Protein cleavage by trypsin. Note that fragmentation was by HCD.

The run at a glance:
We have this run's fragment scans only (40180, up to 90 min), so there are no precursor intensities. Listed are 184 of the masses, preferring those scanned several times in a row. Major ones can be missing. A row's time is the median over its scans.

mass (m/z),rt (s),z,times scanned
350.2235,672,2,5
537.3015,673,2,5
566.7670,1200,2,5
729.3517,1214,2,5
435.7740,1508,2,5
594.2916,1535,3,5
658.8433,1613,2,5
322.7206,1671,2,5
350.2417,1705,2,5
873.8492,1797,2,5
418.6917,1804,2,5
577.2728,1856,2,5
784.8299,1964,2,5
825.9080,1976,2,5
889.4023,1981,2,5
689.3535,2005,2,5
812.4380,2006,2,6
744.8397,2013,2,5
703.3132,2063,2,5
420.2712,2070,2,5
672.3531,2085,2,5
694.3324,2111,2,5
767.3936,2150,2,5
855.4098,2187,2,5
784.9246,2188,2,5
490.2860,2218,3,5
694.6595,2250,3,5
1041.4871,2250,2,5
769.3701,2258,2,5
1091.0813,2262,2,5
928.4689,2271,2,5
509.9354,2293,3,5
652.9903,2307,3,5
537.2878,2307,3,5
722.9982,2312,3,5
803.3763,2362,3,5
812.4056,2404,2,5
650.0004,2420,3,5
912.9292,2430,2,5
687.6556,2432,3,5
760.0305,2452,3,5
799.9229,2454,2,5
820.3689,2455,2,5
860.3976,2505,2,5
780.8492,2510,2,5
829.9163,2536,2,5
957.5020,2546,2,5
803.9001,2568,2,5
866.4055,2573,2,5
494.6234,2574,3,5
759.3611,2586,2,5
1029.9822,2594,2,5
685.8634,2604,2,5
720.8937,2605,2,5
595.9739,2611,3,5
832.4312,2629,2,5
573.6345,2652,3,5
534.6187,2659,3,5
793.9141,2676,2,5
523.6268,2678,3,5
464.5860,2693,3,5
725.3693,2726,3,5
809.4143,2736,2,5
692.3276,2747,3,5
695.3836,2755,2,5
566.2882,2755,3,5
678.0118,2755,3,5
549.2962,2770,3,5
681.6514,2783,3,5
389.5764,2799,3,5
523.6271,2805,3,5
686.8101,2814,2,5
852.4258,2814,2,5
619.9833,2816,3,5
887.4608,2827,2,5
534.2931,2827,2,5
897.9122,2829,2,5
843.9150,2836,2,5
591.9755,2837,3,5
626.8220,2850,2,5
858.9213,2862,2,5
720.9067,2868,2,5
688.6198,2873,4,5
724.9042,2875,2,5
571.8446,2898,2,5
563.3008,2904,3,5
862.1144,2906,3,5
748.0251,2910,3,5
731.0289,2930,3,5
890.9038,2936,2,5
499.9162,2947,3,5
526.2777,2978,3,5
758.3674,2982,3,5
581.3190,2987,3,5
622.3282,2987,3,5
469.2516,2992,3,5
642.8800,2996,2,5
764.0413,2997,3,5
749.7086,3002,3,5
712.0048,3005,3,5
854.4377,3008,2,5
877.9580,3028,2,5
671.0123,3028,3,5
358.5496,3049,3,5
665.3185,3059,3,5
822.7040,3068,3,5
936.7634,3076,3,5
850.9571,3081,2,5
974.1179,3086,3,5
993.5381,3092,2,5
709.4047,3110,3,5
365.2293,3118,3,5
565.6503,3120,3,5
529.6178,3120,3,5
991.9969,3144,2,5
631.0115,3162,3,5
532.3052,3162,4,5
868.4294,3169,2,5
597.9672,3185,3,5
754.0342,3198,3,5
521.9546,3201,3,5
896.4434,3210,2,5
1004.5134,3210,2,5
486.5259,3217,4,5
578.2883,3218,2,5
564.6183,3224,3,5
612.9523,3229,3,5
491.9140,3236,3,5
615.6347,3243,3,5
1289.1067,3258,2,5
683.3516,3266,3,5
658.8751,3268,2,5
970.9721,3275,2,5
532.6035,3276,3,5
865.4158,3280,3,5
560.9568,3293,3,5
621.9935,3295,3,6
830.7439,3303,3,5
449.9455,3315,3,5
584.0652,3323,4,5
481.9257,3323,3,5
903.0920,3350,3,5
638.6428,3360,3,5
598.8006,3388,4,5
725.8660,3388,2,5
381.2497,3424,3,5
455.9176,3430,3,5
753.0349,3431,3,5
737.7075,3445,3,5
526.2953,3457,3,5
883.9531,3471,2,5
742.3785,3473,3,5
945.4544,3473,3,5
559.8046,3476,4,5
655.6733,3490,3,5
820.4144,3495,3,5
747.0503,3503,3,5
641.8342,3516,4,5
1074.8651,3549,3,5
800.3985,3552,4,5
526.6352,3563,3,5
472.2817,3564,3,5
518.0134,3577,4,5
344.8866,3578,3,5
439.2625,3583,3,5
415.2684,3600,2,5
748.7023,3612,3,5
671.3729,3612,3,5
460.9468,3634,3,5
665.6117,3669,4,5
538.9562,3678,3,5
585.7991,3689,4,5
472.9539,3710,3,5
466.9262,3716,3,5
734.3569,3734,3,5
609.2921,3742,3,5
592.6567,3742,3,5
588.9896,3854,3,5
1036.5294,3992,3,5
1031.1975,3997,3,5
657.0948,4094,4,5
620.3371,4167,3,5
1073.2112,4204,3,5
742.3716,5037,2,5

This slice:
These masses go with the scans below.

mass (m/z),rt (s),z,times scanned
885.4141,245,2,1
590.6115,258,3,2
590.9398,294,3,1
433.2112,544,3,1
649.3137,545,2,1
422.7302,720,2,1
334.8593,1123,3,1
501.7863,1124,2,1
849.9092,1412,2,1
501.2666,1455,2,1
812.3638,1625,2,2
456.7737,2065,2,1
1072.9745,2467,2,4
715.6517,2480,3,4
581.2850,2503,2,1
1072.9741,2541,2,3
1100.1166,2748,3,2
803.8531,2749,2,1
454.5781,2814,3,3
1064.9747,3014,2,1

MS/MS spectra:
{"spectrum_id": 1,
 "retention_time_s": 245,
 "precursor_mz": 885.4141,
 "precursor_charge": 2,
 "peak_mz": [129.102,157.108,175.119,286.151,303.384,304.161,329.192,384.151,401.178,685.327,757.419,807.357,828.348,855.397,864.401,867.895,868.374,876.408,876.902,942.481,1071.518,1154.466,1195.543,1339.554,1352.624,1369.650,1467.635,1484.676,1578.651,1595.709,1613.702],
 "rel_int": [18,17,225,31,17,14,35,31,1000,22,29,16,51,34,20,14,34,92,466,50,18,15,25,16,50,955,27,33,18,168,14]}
Interpretation: REDPSNEYYANQKR (99%)
Peak identities:
157.108 → y1-H2O
175.119 → y1
286.151 → b2
384.151 → b3-NH3
401.178 → b3
685.327 → y11++
807.357 → y13++
828.348 → b7
876.408 → prec-H2O++
876.902 → prec-NH3++
942.481 → y7
1071.518 → y8
1154.466 → b9
1339.554 → b11
1352.624 → y11-NH3
1369.650 → y11
1484.676 → y12
1595.709 → b13

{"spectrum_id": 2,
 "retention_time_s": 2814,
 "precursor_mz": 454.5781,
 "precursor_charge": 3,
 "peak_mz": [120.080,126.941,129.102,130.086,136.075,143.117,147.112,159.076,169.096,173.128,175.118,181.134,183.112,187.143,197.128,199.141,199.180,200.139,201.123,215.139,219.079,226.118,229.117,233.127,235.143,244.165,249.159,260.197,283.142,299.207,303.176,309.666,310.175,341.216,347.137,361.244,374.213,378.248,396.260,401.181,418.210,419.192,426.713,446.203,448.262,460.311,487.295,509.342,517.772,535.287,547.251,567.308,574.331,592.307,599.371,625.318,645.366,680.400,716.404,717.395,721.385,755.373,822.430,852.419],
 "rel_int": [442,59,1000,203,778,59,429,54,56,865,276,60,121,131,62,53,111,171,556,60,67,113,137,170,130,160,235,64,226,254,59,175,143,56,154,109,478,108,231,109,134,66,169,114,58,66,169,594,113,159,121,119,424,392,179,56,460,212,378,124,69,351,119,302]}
Interpretation: SIAM[+15.9949]QVAASLAQR (99%)
Peak identities:
173.128 → a2
175.118 → y1
183.112 → b2-H2O
201.123 → b2
244.165 → a3
303.176 → y2
347.137 → internal-AM[+15.9949]Q
374.213 → y3
401.181 → b4-H2O
419.192 → b4
446.203 → internal-AM[+15.9949]QV
487.295 → y4
547.251 → b5
574.331 → y5
645.366 → y6
716.404 → y7
Probable co-eluting peptide: KAVPLPYGPQYK, 3+, precursor 454.26. Ions: y1 147.112, b2 200.139, b3 299.207, y2 310.175, b4 396.260, b5 509.342, y4 535.287, y5 592.307, y6 755.373, y7 852.419

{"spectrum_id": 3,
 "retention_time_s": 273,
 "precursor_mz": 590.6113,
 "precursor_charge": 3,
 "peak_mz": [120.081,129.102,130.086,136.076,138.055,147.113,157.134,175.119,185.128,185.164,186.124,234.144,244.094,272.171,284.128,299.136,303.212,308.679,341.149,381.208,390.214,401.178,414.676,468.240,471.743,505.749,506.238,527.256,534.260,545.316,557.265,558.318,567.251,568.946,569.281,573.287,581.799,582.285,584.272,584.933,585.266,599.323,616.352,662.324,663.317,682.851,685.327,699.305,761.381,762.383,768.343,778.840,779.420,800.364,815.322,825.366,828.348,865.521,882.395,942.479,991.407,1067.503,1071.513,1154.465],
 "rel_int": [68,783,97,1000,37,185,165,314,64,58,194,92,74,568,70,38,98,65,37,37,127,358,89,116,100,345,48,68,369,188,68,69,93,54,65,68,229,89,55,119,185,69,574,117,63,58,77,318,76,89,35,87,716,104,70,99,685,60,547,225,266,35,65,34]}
The same neutral mass as scan 1, at another charge and at about the same time. The peaks in common include that scan's b3, b7, b9, y1, y7, y8 and y11++.
Interpretation: REDPSNEYYANQKR (99%)
Peak identities:
136.076 → imm Y
175.119 → y1
244.094 → internal-NE
284.128 → b5-H2O++
299.136 → internal-PSN
303.212 → y2
308.679 → y5++
341.149 → b6-H2O++
390.214 → y6++
401.178 → b3
414.676 → b7++
471.743 → y7++
527.256 → y8-H2O++
545.316 → y4
557.265 → a5
567.251 → b5-H2O
584.272 → y9-H2O++
584.933 → prec-NH3+++
585.266 → b5
599.323 → y5-NH3
616.352 → y5
685.327 → y11++
699.305 → b6
762.383 → y6-NH3
779.420 → y6
828.348 → b7
942.479 → y7
991.407 → b8
1071.513 → y8
1154.465 → b9

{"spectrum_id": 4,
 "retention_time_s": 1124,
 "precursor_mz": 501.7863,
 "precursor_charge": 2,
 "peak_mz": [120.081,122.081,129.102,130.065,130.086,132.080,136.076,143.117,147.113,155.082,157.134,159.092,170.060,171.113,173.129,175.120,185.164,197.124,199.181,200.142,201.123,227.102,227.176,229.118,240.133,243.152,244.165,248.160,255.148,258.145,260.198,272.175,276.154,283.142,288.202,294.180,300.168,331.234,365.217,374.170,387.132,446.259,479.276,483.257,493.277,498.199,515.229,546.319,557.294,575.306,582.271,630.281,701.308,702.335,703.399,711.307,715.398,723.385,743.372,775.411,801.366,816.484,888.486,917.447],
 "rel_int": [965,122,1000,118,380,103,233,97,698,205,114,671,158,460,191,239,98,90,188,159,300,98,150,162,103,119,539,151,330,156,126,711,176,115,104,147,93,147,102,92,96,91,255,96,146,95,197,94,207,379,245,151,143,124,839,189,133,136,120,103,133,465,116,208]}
Interpretation: WLKEDALK (99%)
Peak identities:
129.102 → y1-H2O
130.086 → y1-NH3
147.113 → y1
159.092 → imm W
260.198 → y2
272.175 → a2
300.168 → b2
331.234 → y3
446.259 → y4
493.277 → prec-NH3++
557.294 → y5-H2O
575.306 → y5
703.399 → y6
743.372 → b6
816.484 → y7

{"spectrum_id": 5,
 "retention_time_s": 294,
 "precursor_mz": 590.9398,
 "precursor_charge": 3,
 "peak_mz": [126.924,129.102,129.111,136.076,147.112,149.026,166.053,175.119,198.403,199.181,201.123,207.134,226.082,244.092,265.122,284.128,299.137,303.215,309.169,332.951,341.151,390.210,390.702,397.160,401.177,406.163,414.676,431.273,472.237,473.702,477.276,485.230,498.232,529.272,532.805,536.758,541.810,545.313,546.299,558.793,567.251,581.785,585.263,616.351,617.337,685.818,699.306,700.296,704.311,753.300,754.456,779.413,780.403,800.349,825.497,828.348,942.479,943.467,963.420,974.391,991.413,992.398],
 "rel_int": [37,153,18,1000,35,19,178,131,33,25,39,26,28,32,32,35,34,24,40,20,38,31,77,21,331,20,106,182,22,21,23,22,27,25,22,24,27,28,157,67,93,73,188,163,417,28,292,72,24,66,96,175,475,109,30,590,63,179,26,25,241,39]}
Relative to scan 1, this peptide measures about 0.98 Da heavier. The peaks in common include scan 1's b3, b7 and y1. Moved by the same mass, divided by the ion's charge: scan 1's y7 to 943.467, y11++ to 685.818.
Interpretation: REDPSNEYYAN[+0.9840]QKR (95%)
Peak identities:
129.111 → a1
136.076 → imm Y
175.119 → y1
226.082 → internal-NE-H2O
244.092 → internal-NE
284.128 → b5-H2O++
299.137 → internal-PSN
303.215 → y2
309.169 → y5++
341.151 → b6-H2O++
390.702 → y6++
401.177 → b3
406.163 → b7-NH3++
414.676 → b7++
431.273 → y3
472.237 → y7++
498.232 → b4
529.272 → y4-NH3
536.758 → y8++
546.299 → y4
567.251 → b5-H2O
585.263 → b5
617.337 → y5
685.818 → y11++
699.306 → b6
780.403 → y6
800.349 → a7
828.348 → b7
943.467 → y7
963.420 → a8
974.391 → b8-NH3
991.413 → b8

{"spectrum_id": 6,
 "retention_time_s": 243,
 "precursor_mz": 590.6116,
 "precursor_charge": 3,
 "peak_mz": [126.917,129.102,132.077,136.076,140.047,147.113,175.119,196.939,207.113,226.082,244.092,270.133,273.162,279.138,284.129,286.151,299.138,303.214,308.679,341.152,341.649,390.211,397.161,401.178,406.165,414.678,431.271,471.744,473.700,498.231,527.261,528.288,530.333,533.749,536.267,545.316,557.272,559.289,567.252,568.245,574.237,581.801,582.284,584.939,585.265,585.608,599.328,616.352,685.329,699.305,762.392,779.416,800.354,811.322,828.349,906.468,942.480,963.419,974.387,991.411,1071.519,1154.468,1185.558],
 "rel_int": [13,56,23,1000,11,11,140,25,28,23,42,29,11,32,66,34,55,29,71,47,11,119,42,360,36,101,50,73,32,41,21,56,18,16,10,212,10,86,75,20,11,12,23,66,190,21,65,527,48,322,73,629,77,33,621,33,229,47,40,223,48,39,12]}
Same neutral mass as scan 1, in a different charge state and at about the same time. Recurring here: scan 1's b2, b3, b7, b9, y1, y7, y8 and y11++.
Interpretation: REDPSNEYYANQKR (99%)
Peak identities:
136.076 → imm Y
175.119 → y1
226.082 → internal-NE-H2O
244.092 → internal-NE
273.162 → y4++
284.129 → b5-H2O++
286.151 → b2
303.214 → y2
308.679 → y5++
341.152 → b6-H2O++
390.211 → y6++
401.178 → b3
406.165 → b7-NH3++
414.678 → b7++
431.271 → y3
471.744 → y7++
498.231 → b4
527.261 → y8-H2O++
528.288 → y4-NH3
536.267 → y8++
545.316 → y4
567.252 → b5-H2O
584.939 → prec-NH3+++
585.265 → b5
599.328 → y5-NH3
616.352 → y5
685.329 → y11++
699.305 → b6
762.392 → y6-NH3
779.416 → y6
800.354 → a7
811.322 → b7-NH3
828.349 → b7
942.480 → y7
963.419 → a8
974.387 → b8-NH3
991.411 → b8
1071.519 → y8
1154.468 → b9
1185.558 → y9

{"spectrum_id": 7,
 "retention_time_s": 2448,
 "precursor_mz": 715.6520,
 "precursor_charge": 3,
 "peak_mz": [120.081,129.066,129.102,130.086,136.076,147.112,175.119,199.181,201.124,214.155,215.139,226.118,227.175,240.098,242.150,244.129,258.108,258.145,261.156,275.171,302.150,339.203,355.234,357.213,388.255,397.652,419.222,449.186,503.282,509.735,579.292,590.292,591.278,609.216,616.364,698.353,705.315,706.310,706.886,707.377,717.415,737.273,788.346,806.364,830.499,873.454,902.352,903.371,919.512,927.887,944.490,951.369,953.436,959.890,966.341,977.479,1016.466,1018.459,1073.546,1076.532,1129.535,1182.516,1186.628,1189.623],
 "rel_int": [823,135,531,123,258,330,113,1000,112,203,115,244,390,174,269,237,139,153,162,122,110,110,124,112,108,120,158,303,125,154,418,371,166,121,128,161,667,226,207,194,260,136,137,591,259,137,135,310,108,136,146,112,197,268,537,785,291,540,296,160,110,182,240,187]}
Interpretation: IIPGFM[+15.9949]C[+57.0215]QGGDFTN[+0.9840]GNGTGGK (60%) / IIP[+15.9949]GFMC[+57.0215]QGGDFTN[+0.9840]GNGTGGK (20%) / IIPGFM[+15.9949]C[+57.0215]QGGDFTNGN[+0.9840]GTGGK (10%)
The site of the modification is ambiguous.
Peak identities for the first candidate:
120.081 → imm F
129.102 → y1-H2O
130.086 → y1-NH3
147.112 → y1
199.181 → a2
227.175 → b2
244.129 → y3-NH3
261.156 → y3
302.150 → internal-PGF
419.222 → y5
449.186 → internal-PGFM[+15.9949]
590.292 → y7
609.216 → internal-PGFM[+15.9949]C[+57.0215]
705.315 → y8
737.273 → internal-PGFM[+15.9949]C[+57.0215]Q
788.346 → y9-H2O
806.364 → y9
902.352 → y18-H2O++
927.887 → y19-CH4SO++
951.369 → y19-NH3++
953.436 → y10
959.890 → y19++
1182.516 → y13

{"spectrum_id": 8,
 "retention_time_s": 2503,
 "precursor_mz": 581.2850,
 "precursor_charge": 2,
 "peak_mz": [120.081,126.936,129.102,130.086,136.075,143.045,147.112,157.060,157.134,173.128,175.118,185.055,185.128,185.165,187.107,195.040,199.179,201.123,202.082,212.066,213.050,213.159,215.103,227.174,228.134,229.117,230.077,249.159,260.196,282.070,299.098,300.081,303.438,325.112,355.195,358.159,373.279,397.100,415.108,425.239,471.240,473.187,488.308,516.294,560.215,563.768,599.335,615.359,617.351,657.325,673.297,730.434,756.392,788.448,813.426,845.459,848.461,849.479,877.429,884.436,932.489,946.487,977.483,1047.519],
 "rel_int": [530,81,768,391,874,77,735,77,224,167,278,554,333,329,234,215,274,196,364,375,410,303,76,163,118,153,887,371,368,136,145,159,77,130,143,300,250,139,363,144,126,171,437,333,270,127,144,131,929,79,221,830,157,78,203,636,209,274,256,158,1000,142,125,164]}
Interpretation: DNSDIEDIIK (99%)
Peak identities:
129.102 → y1-H2O
130.086 → y1-NH3
147.112 → y1
199.179 → internal-II-CO
201.123 → internal-DI-CO
202.082 → a2
212.066 → b2-H2O
213.050 → b2-NH3
227.174 → internal-II
229.117 → internal-DI
230.077 → b2
260.196 → y2
299.098 → b3-H2O
300.081 → b3-NH3
358.159 → internal-DIE
373.279 → y3
415.108 → b4-NH3
473.187 → internal-DIED
488.308 → y4
599.335 → y5-H2O
617.351 → y5
730.434 → y6
845.459 → y7
932.489 → y8

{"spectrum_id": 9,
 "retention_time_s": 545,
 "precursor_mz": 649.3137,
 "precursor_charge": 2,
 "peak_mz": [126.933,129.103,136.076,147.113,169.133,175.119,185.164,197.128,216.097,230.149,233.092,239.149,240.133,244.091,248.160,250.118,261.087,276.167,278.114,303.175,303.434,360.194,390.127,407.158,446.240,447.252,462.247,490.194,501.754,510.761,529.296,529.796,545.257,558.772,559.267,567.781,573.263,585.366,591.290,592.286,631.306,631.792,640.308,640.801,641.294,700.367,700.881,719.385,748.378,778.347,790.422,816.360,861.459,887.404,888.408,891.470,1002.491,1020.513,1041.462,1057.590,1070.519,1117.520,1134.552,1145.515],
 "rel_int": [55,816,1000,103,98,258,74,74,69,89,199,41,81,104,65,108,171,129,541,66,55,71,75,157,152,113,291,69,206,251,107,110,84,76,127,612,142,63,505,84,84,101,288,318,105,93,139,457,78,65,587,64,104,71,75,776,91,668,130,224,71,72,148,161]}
Interpretation: YNETAKEWTR (99%)
Peak identities:
136.076 → imm Y
175.119 → y1
216.097 → internal-NE-CO
244.091 → internal-NE
250.118 → a2
261.087 → b2-NH3
276.167 → y2
278.114 → b2
360.194 → y5++
390.127 → b3-NH3
407.158 → b3
446.240 → y7++
462.247 → y3
490.194 → b4-H2O
501.754 → y8-H2O++
510.761 → y8++
558.772 → y9-H2O++
559.267 → y9-NH3++
567.781 → y9++
591.290 → y4
640.308 → prec-H2O++
640.801 → prec-NH3++
719.385 → y5
790.422 → y6
891.470 → y7
1020.513 → y8
1117.520 → y9-NH3
1134.552 → y9

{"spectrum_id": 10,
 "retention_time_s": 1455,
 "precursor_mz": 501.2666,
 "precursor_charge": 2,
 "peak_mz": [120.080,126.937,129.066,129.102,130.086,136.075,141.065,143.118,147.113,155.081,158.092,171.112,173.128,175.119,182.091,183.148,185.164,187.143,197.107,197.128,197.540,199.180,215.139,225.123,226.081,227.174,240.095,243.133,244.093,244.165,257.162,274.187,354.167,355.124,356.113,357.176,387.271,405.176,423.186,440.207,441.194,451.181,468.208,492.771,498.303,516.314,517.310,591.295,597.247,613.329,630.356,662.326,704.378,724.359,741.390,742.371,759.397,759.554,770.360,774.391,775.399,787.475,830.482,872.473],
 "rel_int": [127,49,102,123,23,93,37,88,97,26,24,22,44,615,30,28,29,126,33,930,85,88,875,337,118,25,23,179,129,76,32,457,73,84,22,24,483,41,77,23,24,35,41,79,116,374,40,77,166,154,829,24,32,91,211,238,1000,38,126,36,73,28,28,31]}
Interpretation: ELENELVR (99%)
Peak identities:
158.092 → y1-NH3
175.119 → y1
215.139 → a2
225.123 → b2-H2O
226.081 → internal-EN-H2O
243.133 → b2
244.093 → internal-EN
257.162 → y2-NH3
274.187 → y2
354.167 → b3-H2O
357.176 → internal-LEN
387.271 → y3
468.208 → b4-H2O
498.303 → y4-H2O
516.314 → y4
597.247 → b5-H2O
613.329 → y5-NH3
630.356 → y5
741.390 → y6-H2O
742.371 → y6-NH3
759.397 → y6

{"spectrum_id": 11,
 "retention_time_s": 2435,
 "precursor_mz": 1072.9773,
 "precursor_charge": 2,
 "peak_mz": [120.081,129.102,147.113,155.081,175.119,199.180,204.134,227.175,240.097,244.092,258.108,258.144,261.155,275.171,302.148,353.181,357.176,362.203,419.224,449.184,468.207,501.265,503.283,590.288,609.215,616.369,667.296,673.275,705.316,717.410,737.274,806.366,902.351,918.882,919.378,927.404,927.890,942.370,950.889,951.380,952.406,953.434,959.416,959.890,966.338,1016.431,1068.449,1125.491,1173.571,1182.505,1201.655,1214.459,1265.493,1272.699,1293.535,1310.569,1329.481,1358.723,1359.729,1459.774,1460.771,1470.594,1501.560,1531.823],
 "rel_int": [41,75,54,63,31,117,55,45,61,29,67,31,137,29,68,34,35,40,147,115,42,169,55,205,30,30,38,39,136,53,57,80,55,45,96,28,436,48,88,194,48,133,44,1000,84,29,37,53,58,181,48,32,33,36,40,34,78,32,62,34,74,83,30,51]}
Interpretation: IIPGFM[+15.9949]C[+57.0215]QGGDFTN[+0.9840]GNGTGGK (80%) / IIP[+15.9949]GFMC[+57.0215]QGGDFTN[+0.9840]GNGTGGK (15%)
The site of the modification is ambiguous.
Peak identities for the first candidate:
120.081 → imm F
129.102 → y1-H2O
147.113 → y1
155.081 → internal-PG
199.180 → a2
204.134 → y2
227.175 → b2
261.155 → y3
302.148 → internal-PGF
362.203 → y4
419.224 → y5
449.184 → internal-PGFM[+15.9949]
590.288 → y7
609.215 → internal-PGFM[+15.9949]C[+57.0215]
705.316 → y8
737.274 → internal-PGFM[+15.9949]C[+57.0215]Q
806.366 → y9
902.351 → y18-H2O++
927.890 → y19-CH4SO++
950.889 → y19-H2O++
951.380 → y19-NH3++
953.434 → y10
959.890 → y19++
1016.431 → y20++
1068.449 → y11
1125.491 → y12
1182.505 → y13
1293.535 → y14-NH3
1310.569 → y14
1470.594 → y15

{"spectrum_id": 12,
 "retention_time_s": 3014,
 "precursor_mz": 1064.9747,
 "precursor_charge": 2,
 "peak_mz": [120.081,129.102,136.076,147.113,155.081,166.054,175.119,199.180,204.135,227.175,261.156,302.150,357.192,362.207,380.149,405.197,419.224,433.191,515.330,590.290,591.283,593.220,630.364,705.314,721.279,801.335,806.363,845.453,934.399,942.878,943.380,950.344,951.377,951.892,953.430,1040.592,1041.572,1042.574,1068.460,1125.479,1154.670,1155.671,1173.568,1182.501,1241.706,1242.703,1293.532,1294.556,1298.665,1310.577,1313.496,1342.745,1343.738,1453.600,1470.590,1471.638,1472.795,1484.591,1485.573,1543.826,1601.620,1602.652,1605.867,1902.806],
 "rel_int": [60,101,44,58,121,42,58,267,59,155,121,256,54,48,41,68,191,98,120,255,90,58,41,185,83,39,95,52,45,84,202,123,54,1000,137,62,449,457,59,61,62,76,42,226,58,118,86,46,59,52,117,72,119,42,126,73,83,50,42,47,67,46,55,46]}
Interpretation: IIPGFMC[+57.0215]QGGDFTN[+0.9840]GNGTGGK (90%) / IIPGFMC[+57.0215]QGGDFTNGN[+0.9840]GTGGK (10%)
The site of the modification is ambiguous.
Peak identities for the first candidate:
120.081 → imm F
129.102 → y1-H2O
147.113 → y1
155.081 → internal-PG
199.180 → a2
204.135 → y2
227.175 → b2
261.156 → y3
302.150 → internal-PGF
362.207 → y4
419.224 → y5
433.191 → internal-PGFM
590.290 → y7
593.220 → internal-PGFMC[+57.0215]
705.314 → y8
721.279 → internal-PGFMC[+57.0215]Q
806.363 → y9
942.878 → y19-H2O++
943.380 → y19-NH3++
951.892 → y19++
953.430 → y10
1068.460 → y11
1125.479 → y12
1182.501 → y13
1293.532 → y14-NH3
1470.590 → y15
1601.620 → y16

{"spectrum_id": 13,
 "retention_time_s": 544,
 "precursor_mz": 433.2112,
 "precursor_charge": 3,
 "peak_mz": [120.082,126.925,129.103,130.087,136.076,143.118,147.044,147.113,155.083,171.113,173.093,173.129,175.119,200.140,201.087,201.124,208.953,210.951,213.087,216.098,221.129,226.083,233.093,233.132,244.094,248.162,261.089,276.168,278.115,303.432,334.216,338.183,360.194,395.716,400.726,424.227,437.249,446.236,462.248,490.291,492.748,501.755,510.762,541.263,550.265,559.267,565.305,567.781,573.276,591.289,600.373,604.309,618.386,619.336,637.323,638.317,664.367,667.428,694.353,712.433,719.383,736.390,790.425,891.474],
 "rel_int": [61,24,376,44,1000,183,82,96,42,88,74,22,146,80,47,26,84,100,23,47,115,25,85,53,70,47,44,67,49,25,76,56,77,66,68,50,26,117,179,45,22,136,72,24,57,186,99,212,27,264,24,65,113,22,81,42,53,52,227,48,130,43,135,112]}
The same neutral mass as scan 9, in a different charge state and at about the same time. Recurring here: that scan's y4, y5, y5++, y6, y7, y7++, y8++ and y9++.
Interpretation: YNETAKEWTR (99%)
Peak identities:
136.076 → imm Y
155.083 → internal-TA-H2O
173.093 → internal-TA
175.119 → y1
200.140 → internal-AK
216.098 → internal-NE-CO
226.083 → internal-NE-H2O
244.094 → internal-NE
261.089 → b2-NH3
276.168 → y2
278.115 → b2
360.194 → y5++
395.716 → y6++
446.236 → y7++
462.248 → y3
501.755 → y8-H2O++
510.762 → y8++
559.267 → y9-NH3++
567.781 → y9++
573.276 → y4-H2O
591.289 → y4
719.383 → y5
790.425 → y6
891.474 → y7

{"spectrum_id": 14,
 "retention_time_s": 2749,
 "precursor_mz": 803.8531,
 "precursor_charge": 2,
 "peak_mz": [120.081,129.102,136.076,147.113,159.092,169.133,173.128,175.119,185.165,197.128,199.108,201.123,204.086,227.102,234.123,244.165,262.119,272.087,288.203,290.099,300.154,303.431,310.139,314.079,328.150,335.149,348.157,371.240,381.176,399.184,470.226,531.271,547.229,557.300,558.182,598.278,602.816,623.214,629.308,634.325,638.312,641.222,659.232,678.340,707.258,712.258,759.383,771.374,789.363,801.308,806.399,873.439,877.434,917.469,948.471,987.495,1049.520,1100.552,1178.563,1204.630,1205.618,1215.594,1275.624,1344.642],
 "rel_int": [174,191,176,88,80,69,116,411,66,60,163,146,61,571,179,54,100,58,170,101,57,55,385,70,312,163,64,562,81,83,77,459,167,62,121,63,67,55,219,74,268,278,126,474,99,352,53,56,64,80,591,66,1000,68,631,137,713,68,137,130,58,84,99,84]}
Interpretation: C[+39.9949]TSPETAAQFC[+57.0215]PVR (70%)
Peak identities:
120.081 → imm F
169.133 → internal-PV-CO
175.119 → y1
197.128 → internal-PV
199.108 → internal-PE-CO
227.102 → internal-PE
310.139 → internal-PET-H2O
314.079 → b3-H2O
328.150 → internal-PET
371.240 → y3
470.226 → internal-PETAA
531.271 → y4
558.182 → b5
629.308 → y11-H2O++
638.312 → y11++
641.222 → b6-H2O
659.232 → b6
678.340 → y5
712.258 → b7-H2O
801.308 → b8
806.399 → y6
877.434 → y7
948.471 → y8
1049.520 → y9
1178.563 → y10
1275.624 → y11
1344.642 → y12-H2O

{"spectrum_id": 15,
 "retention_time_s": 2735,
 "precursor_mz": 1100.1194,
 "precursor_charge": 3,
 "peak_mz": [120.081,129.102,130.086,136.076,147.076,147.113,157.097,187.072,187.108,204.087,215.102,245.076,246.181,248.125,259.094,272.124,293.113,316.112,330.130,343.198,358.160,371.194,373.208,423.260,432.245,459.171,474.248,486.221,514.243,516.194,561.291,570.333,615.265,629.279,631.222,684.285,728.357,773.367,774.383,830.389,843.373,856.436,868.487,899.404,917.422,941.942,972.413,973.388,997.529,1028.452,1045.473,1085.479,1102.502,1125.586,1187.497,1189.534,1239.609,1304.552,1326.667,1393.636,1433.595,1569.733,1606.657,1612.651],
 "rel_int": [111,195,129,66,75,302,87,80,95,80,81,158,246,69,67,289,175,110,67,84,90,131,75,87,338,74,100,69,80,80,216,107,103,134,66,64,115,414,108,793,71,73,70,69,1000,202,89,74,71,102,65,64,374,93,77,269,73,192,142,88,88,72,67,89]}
Interpretation: GVDVDELDENTFQDDGDEDSGQSGPDEGEVK with an M+1 precursor (98%)
Peak identities:
120.081 → imm F
129.102 → a2
130.086 → y1-NH3
147.113 → y1
157.097 → b2
187.072 → internal-EG
187.108 → internal-VD-CO
215.102 → internal-VD
245.076 → internal-DE
246.181 → y2
272.124 → b3
316.112 → internal-EGE
330.130 → internal-DVD
343.198 → a4
358.160 → internal-DEL
371.194 → b4
432.245 → y4
459.171 → internal-DVDE
486.221 → b5
514.243 → y10-H2O++
561.291 → y5
615.265 → b6
773.367 → y7
830.389 → y8
843.373 → b8
899.404 → y9-H2O
917.422 → y9
972.413 → b9
973.388 → y19-H2O++
1028.452 → y10-NH3
1045.473 → y10
1085.479 → y11-NH3
1102.502 → y11
1187.497 → b11
1189.534 → y12
1304.552 → y13
1433.595 → y14

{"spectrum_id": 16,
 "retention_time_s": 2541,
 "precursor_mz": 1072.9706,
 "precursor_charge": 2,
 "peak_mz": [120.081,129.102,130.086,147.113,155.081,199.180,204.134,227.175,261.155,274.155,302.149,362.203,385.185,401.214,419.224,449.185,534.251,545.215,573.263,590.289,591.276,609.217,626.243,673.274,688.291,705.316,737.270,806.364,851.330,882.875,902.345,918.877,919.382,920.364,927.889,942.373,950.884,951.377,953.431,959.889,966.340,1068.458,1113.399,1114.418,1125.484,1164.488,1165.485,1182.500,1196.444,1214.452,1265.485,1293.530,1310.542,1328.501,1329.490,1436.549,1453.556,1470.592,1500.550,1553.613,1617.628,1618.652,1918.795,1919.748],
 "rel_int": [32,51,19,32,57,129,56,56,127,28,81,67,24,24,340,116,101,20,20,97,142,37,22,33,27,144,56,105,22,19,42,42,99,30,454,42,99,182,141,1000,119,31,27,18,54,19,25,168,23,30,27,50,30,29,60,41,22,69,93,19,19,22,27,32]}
Compared with scan 12, this peptide measures about 15.99 Da heavier. Shared peaks include that scan's y5, y8, y9, y10, y11, y12, y13 and y15. Shifted by that mass, divided by the ion's charge: that scan's y16 to 1617.628, y19++ to 959.889.
Interpretation: IIPGFM[+15.9949]C[+57.0215]QGGDFTNGN[+0.9840]GTGGK (95%)
Peak identities:
120.081 → imm F
129.102 → y1-H2O
130.086 → y1-NH3
147.113 → y1
155.081 → internal-PG
199.180 → a2
204.134 → y2
227.175 → b2
261.155 → y3
302.149 → internal-PGF
362.203 → y4
401.214 → y5-H2O
419.224 → y5
449.185 → internal-PGFM[+15.9949]
534.251 → y6
573.263 → y7-H2O
591.276 → y7
609.217 → internal-PGFM[+15.9949]C[+57.0215]
688.291 → y8-NH3
705.316 → y8
737.270 → internal-PGFM[+15.9949]C[+57.0215]Q
806.364 → y9
927.889 → y19-CH4SO++
950.884 → y19-H2O++
951.377 → y19-NH3++
953.431 → y10
959.889 → y19++
1068.458 → y11
1125.484 → y12
1164.488 → y13-H2O
1165.485 → y13-NH3
1182.500 → y13
1293.530 → y14-NH3
1453.556 → y15-NH3
1470.592 → y15
1617.628 → y16

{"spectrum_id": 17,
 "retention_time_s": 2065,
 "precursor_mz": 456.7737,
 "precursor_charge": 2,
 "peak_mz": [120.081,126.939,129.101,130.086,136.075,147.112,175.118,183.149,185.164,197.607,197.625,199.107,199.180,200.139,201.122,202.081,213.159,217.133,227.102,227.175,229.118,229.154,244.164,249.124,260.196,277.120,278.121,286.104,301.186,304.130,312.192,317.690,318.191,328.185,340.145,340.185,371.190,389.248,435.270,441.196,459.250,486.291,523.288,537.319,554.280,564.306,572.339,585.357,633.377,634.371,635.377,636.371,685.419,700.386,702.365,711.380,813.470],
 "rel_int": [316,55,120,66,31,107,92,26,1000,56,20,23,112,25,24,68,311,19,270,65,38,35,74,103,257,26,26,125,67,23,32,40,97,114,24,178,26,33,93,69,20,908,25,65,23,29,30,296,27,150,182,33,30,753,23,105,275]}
Interpretation: VLDVPEIK (99%)
Peak identities:
129.101 → y1-H2O
130.086 → y1-NH3
147.112 → y1
185.164 → a2
199.107 → internal-PE-CO
201.122 → internal-LD-CO
213.159 → b2
227.102 → internal-PE
229.118 → internal-LD
260.196 → y2
328.185 → b3
340.185 → internal-PEI
441.196 → internal-DVPE
486.291 → y4
585.357 → y5
700.386 → y6
813.470 → y7

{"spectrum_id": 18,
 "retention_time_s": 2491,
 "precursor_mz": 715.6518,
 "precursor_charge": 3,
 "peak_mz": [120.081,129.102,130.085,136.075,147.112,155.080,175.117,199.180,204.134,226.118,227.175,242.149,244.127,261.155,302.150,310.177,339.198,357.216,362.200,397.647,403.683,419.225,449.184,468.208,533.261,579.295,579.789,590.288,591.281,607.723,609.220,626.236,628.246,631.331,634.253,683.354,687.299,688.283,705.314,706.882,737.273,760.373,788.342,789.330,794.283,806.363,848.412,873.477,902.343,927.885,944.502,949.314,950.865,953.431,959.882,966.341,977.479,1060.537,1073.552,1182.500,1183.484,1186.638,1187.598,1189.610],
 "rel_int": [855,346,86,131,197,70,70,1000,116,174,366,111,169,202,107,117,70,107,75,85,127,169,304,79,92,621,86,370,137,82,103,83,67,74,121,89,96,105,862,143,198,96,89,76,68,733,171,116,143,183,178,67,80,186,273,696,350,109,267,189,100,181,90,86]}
Same neutral mass as scan 16, in a different charge state. A modification may sit on another residue here, which would move the fragments between the two sites. Shared peaks include that scan's y3, y4, y5, y8, y9, y10, y13 and y19++.
Interpretation: IIPGFM[+15.9949]C[+57.0215]QGGDFTN[+0.9840]GNGTGGK (90%) / IIPGFM[+15.9949]C[+57.0215]QGGDFTNGN[+0.9840]GTGGK (5%)
The site of the modification is ambiguous.
Peak identities for the first candidate:
120.081 → imm F
129.102 → y1-H2O
130.085 → y1-NH3
147.112 → y1
155.080 → internal-PG
199.180 → a2
204.134 → y2
227.175 → b2
244.127 → y3-NH3
261.155 → y3
302.150 → internal-PGF
362.200 → y4
403.683 → y9++
419.225 → y5
449.184 → internal-PGFM[+15.9949]
590.288 → y7
687.299 → y8-H2O
688.283 → y8-NH3
705.314 → y8
737.273 → internal-PGFM[+15.9949]C[+57.0215]Q
789.330 → y9-NH3
806.363 → y9
927.885 → y19-CH4SO++
953.431 → y10
959.882 → y19++
1182.500 → y13

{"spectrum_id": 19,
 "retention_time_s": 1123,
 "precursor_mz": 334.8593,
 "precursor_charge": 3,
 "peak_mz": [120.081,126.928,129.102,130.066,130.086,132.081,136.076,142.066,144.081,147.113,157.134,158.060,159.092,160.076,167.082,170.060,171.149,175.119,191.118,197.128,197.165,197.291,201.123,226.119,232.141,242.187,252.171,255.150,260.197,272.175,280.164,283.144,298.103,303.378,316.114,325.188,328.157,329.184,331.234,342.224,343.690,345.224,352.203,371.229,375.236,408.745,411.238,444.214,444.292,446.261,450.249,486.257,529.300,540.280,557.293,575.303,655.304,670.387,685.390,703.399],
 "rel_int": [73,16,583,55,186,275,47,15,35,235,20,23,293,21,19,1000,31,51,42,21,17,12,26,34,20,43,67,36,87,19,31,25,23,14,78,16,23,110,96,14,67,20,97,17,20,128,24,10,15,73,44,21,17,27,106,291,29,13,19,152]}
Same neutral mass as scan 4, at another charge and at about the same time. The peaks in common include scan 4's y1, y2, y3, y4, y5 and y6.
Interpretation: WLKEDALK (99%)
Peak identities:
129.102 → y1-H2O
130.086 → y1-NH3
147.113 → y1
159.092 → imm W
242.187 → y2-H2O
260.197 → y2
272.175 → a2
298.103 → internal-EDA-H2O
316.114 → internal-EDA
328.157 → b5-NH3++
329.184 → prec-NH3+++
331.234 → y3
343.690 → y6-NH3++
352.203 → y6++
371.229 → internal-LKE
408.745 → y7++
411.238 → b3-NH3
446.261 → y4
486.257 → internal-LKED
540.280 → b4-NH3
557.293 → y5-H2O
575.303 → y5
655.304 → b5-NH3
685.390 → y6-H2O
703.399 → y6

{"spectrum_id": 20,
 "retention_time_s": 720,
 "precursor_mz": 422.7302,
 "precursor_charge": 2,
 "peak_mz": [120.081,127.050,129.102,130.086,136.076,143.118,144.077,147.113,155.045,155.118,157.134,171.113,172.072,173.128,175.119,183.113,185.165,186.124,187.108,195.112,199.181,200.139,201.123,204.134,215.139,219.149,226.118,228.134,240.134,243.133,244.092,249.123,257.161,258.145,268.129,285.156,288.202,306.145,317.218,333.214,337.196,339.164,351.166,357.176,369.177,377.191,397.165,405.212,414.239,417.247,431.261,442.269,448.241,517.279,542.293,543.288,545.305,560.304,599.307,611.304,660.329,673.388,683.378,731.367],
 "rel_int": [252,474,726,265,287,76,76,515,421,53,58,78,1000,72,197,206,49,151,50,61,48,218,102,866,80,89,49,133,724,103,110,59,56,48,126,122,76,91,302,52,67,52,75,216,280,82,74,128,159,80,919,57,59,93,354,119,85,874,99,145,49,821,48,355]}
Interpretation: GNLENLGK (99%)
Peak identities:
129.102 → y1-H2O
130.086 → y1-NH3
143.118 → internal-LG-CO
144.077 → a2
147.113 → y1
155.045 → b2-NH3
171.113 → internal-LG
172.072 → b2
186.124 → y2-H2O
187.108 → y2-NH3
200.139 → internal-NL-CO
204.134 → y2
215.139 → internal-LE-CO
228.134 → internal-NL
243.133 → internal-LE
244.092 → internal-EN
257.161 → a3
268.129 → b3-NH3
285.156 → b3
317.218 → y3
337.196 → y6++
339.164 → internal-NLE-H2O
357.176 → internal-NLE
414.239 → y4-NH3
431.261 → y4
542.293 → y5-H2O
560.304 → y5
673.388 → y6

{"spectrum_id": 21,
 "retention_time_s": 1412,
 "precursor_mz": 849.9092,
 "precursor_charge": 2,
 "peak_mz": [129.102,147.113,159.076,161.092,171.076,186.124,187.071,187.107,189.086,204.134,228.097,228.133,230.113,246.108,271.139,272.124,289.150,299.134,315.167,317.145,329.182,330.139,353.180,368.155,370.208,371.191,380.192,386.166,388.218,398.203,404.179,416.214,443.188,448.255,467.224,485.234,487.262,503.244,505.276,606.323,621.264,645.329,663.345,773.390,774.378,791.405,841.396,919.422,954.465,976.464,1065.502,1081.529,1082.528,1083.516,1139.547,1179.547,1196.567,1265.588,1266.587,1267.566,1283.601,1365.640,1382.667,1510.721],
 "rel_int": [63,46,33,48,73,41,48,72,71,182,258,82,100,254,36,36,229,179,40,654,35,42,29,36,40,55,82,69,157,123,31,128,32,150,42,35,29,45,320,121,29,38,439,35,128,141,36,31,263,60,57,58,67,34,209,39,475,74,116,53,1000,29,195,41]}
Interpretation: STGAVSGGQYQGTGPFGK (99%)
Peak identities:
129.102 → y1-H2O
147.113 → y1
159.076 → internal-TG
161.092 → a2
171.076 → b2-H2O
186.124 → y2-H2O
187.107 → y2-NH3
189.086 → b2
204.134 → y2
228.097 → b3-H2O
228.133 → internal-GAV
230.113 → internal-TGA
246.108 → b3
289.150 → a4
299.134 → b4-H2O
315.167 → internal-GAVS
317.145 → b4
329.182 → internal-TGAV
330.139 → internal-SGGQ
388.218 → a5
398.203 → b5-H2O
416.214 → b5
448.255 → y4
485.234 → b6-H2O
503.244 → b6
505.276 → y5
606.323 → y6
645.329 → y7-H2O
663.345 → y7
773.390 → y8-H2O
774.378 → y8-NH3
791.405 → y8
841.396 → prec-NH3++
954.465 → y9
1065.502 → y10-NH3
1082.528 → y10
1139.547 → y11
1179.547 → y12-NH3
1196.567 → y12
1265.588 → y13-H2O
1283.601 → y13
1365.640 → y14-NH3
1382.667 → y14
1510.721 → y16

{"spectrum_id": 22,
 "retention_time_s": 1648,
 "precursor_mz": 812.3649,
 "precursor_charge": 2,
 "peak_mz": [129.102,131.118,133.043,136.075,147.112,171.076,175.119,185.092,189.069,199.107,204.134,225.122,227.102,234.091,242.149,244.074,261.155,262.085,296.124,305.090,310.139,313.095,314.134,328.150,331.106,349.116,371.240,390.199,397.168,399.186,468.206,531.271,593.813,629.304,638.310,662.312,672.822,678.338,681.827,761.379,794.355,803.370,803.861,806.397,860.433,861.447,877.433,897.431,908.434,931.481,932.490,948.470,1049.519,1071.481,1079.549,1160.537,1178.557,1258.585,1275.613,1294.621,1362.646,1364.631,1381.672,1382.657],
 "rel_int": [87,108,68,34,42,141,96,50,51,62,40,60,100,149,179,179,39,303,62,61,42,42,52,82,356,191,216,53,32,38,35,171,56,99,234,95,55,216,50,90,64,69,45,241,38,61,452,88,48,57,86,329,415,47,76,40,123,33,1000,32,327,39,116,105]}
Interpretation: C[+57.0215]TSPETAAQFC[+57.0215]PVR (99%)
Peak identities:
133.043 → a1
175.119 → y1
185.092 → internal-SP
199.107 → internal-PE-CO
227.102 → internal-PE
234.091 → a2
244.074 → b2-H2O
262.085 → b2
296.124 → internal-SPE-H2O
310.139 → internal-PET-H2O
314.134 → internal-SPE
328.150 → internal-PET
331.106 → b3-H2O
349.116 → b3
371.240 → y3
399.186 → internal-PETA
531.271 → y4
629.304 → y11-H2O++
638.310 → y11++
672.822 → y12-H2O++
678.338 → y5
681.827 → y12++
806.397 → y6
877.433 → y7
948.470 → y8
1049.519 → y9
1178.557 → y10
1258.585 → y11-NH3
1275.613 → y11
1362.646 → y12

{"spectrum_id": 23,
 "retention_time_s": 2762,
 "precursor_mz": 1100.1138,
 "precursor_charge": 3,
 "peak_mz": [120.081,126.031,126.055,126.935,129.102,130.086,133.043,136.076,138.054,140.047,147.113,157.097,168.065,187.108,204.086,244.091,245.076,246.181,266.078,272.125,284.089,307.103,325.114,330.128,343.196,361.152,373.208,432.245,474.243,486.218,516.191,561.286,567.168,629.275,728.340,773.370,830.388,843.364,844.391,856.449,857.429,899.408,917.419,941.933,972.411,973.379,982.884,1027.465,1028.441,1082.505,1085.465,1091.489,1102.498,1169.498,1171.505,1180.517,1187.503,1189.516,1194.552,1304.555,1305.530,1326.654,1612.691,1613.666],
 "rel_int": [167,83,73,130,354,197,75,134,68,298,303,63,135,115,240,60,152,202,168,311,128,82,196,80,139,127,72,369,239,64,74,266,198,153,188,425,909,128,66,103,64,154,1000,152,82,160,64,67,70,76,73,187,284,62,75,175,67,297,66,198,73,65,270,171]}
Interpretation: GVDVDELDENTFQDDGDEDSGQSGPDEGEVK with an M+1 precursor (85%) / GVDVDELDENTFQ[+0.9840]DDGDEDSGQSGPDEGEVK (15%)
The 1 Da shift has two readings: isotope or deamidation.
Peak identities for the first candidate:
120.081 → imm F
129.102 → a2
130.086 → y1-NH3
147.113 → y1
157.097 → b2
244.091 → internal-EN
245.076 → internal-DE
246.181 → y2
272.125 → b3
330.128 → internal-DVD
432.245 → y4
486.218 → b5
561.286 → y5
728.340 → b7
773.370 → y7
830.388 → y8
843.364 → b8
899.408 → y9-H2O
917.419 → y9
972.411 → b9
973.379 → y19-H2O++
1027.465 → y10-H2O
1028.441 → y10-NH3
1085.465 → y11-NH3
1102.498 → y11
1169.498 → b11-H2O
1187.503 → b11
1304.555 → y13

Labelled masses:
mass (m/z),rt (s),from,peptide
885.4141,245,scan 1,REDPSNEYYANQKR
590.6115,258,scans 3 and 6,REDPSNEYYANQKR
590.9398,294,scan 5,REDPSNEYYAN[+0.9840]QKR
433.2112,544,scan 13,YNETAKEWTR
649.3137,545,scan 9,YNETAKEWTR
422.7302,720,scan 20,GNLENLGK
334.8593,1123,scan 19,WLKEDALK
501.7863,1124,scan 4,WLKEDALK
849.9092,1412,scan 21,STGAVSGGQYQGTGPFGK
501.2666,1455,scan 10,ELENELVR
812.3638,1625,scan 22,C[+57.0215]TSPETAAQFC[+57.0215]PVR
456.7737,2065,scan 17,VLDVPEIK
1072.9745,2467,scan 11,IIPGFM[+15.9949]C[+57.0215]QGGDFTN[+0.9840]GNGTGGK (site uncertain)
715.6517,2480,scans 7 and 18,IIPGFM[+15.9949]C[+57.0215]QGGDFTN[+0.9840]GNGTGGK (site uncertain)
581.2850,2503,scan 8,DNSDIEDIIK
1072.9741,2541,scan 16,IIPGFM[+15.9949]C[+57.0215]QGGDFTNGN[+0.9840]GTGGK
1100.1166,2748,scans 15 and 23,GVDVDELDENTFQDDGDEDSGQSGPDEGEVK with an M+1 precursor
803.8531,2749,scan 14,C[+39.9949]TSPETAAQFC[+57.0215]PVR (uncertain)
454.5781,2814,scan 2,SIAM[+15.9949]QVAASLAQR
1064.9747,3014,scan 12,IIPGFMC[+57.0215]QGGDFTN[+0.9840]GNGTGGK (site uncertain)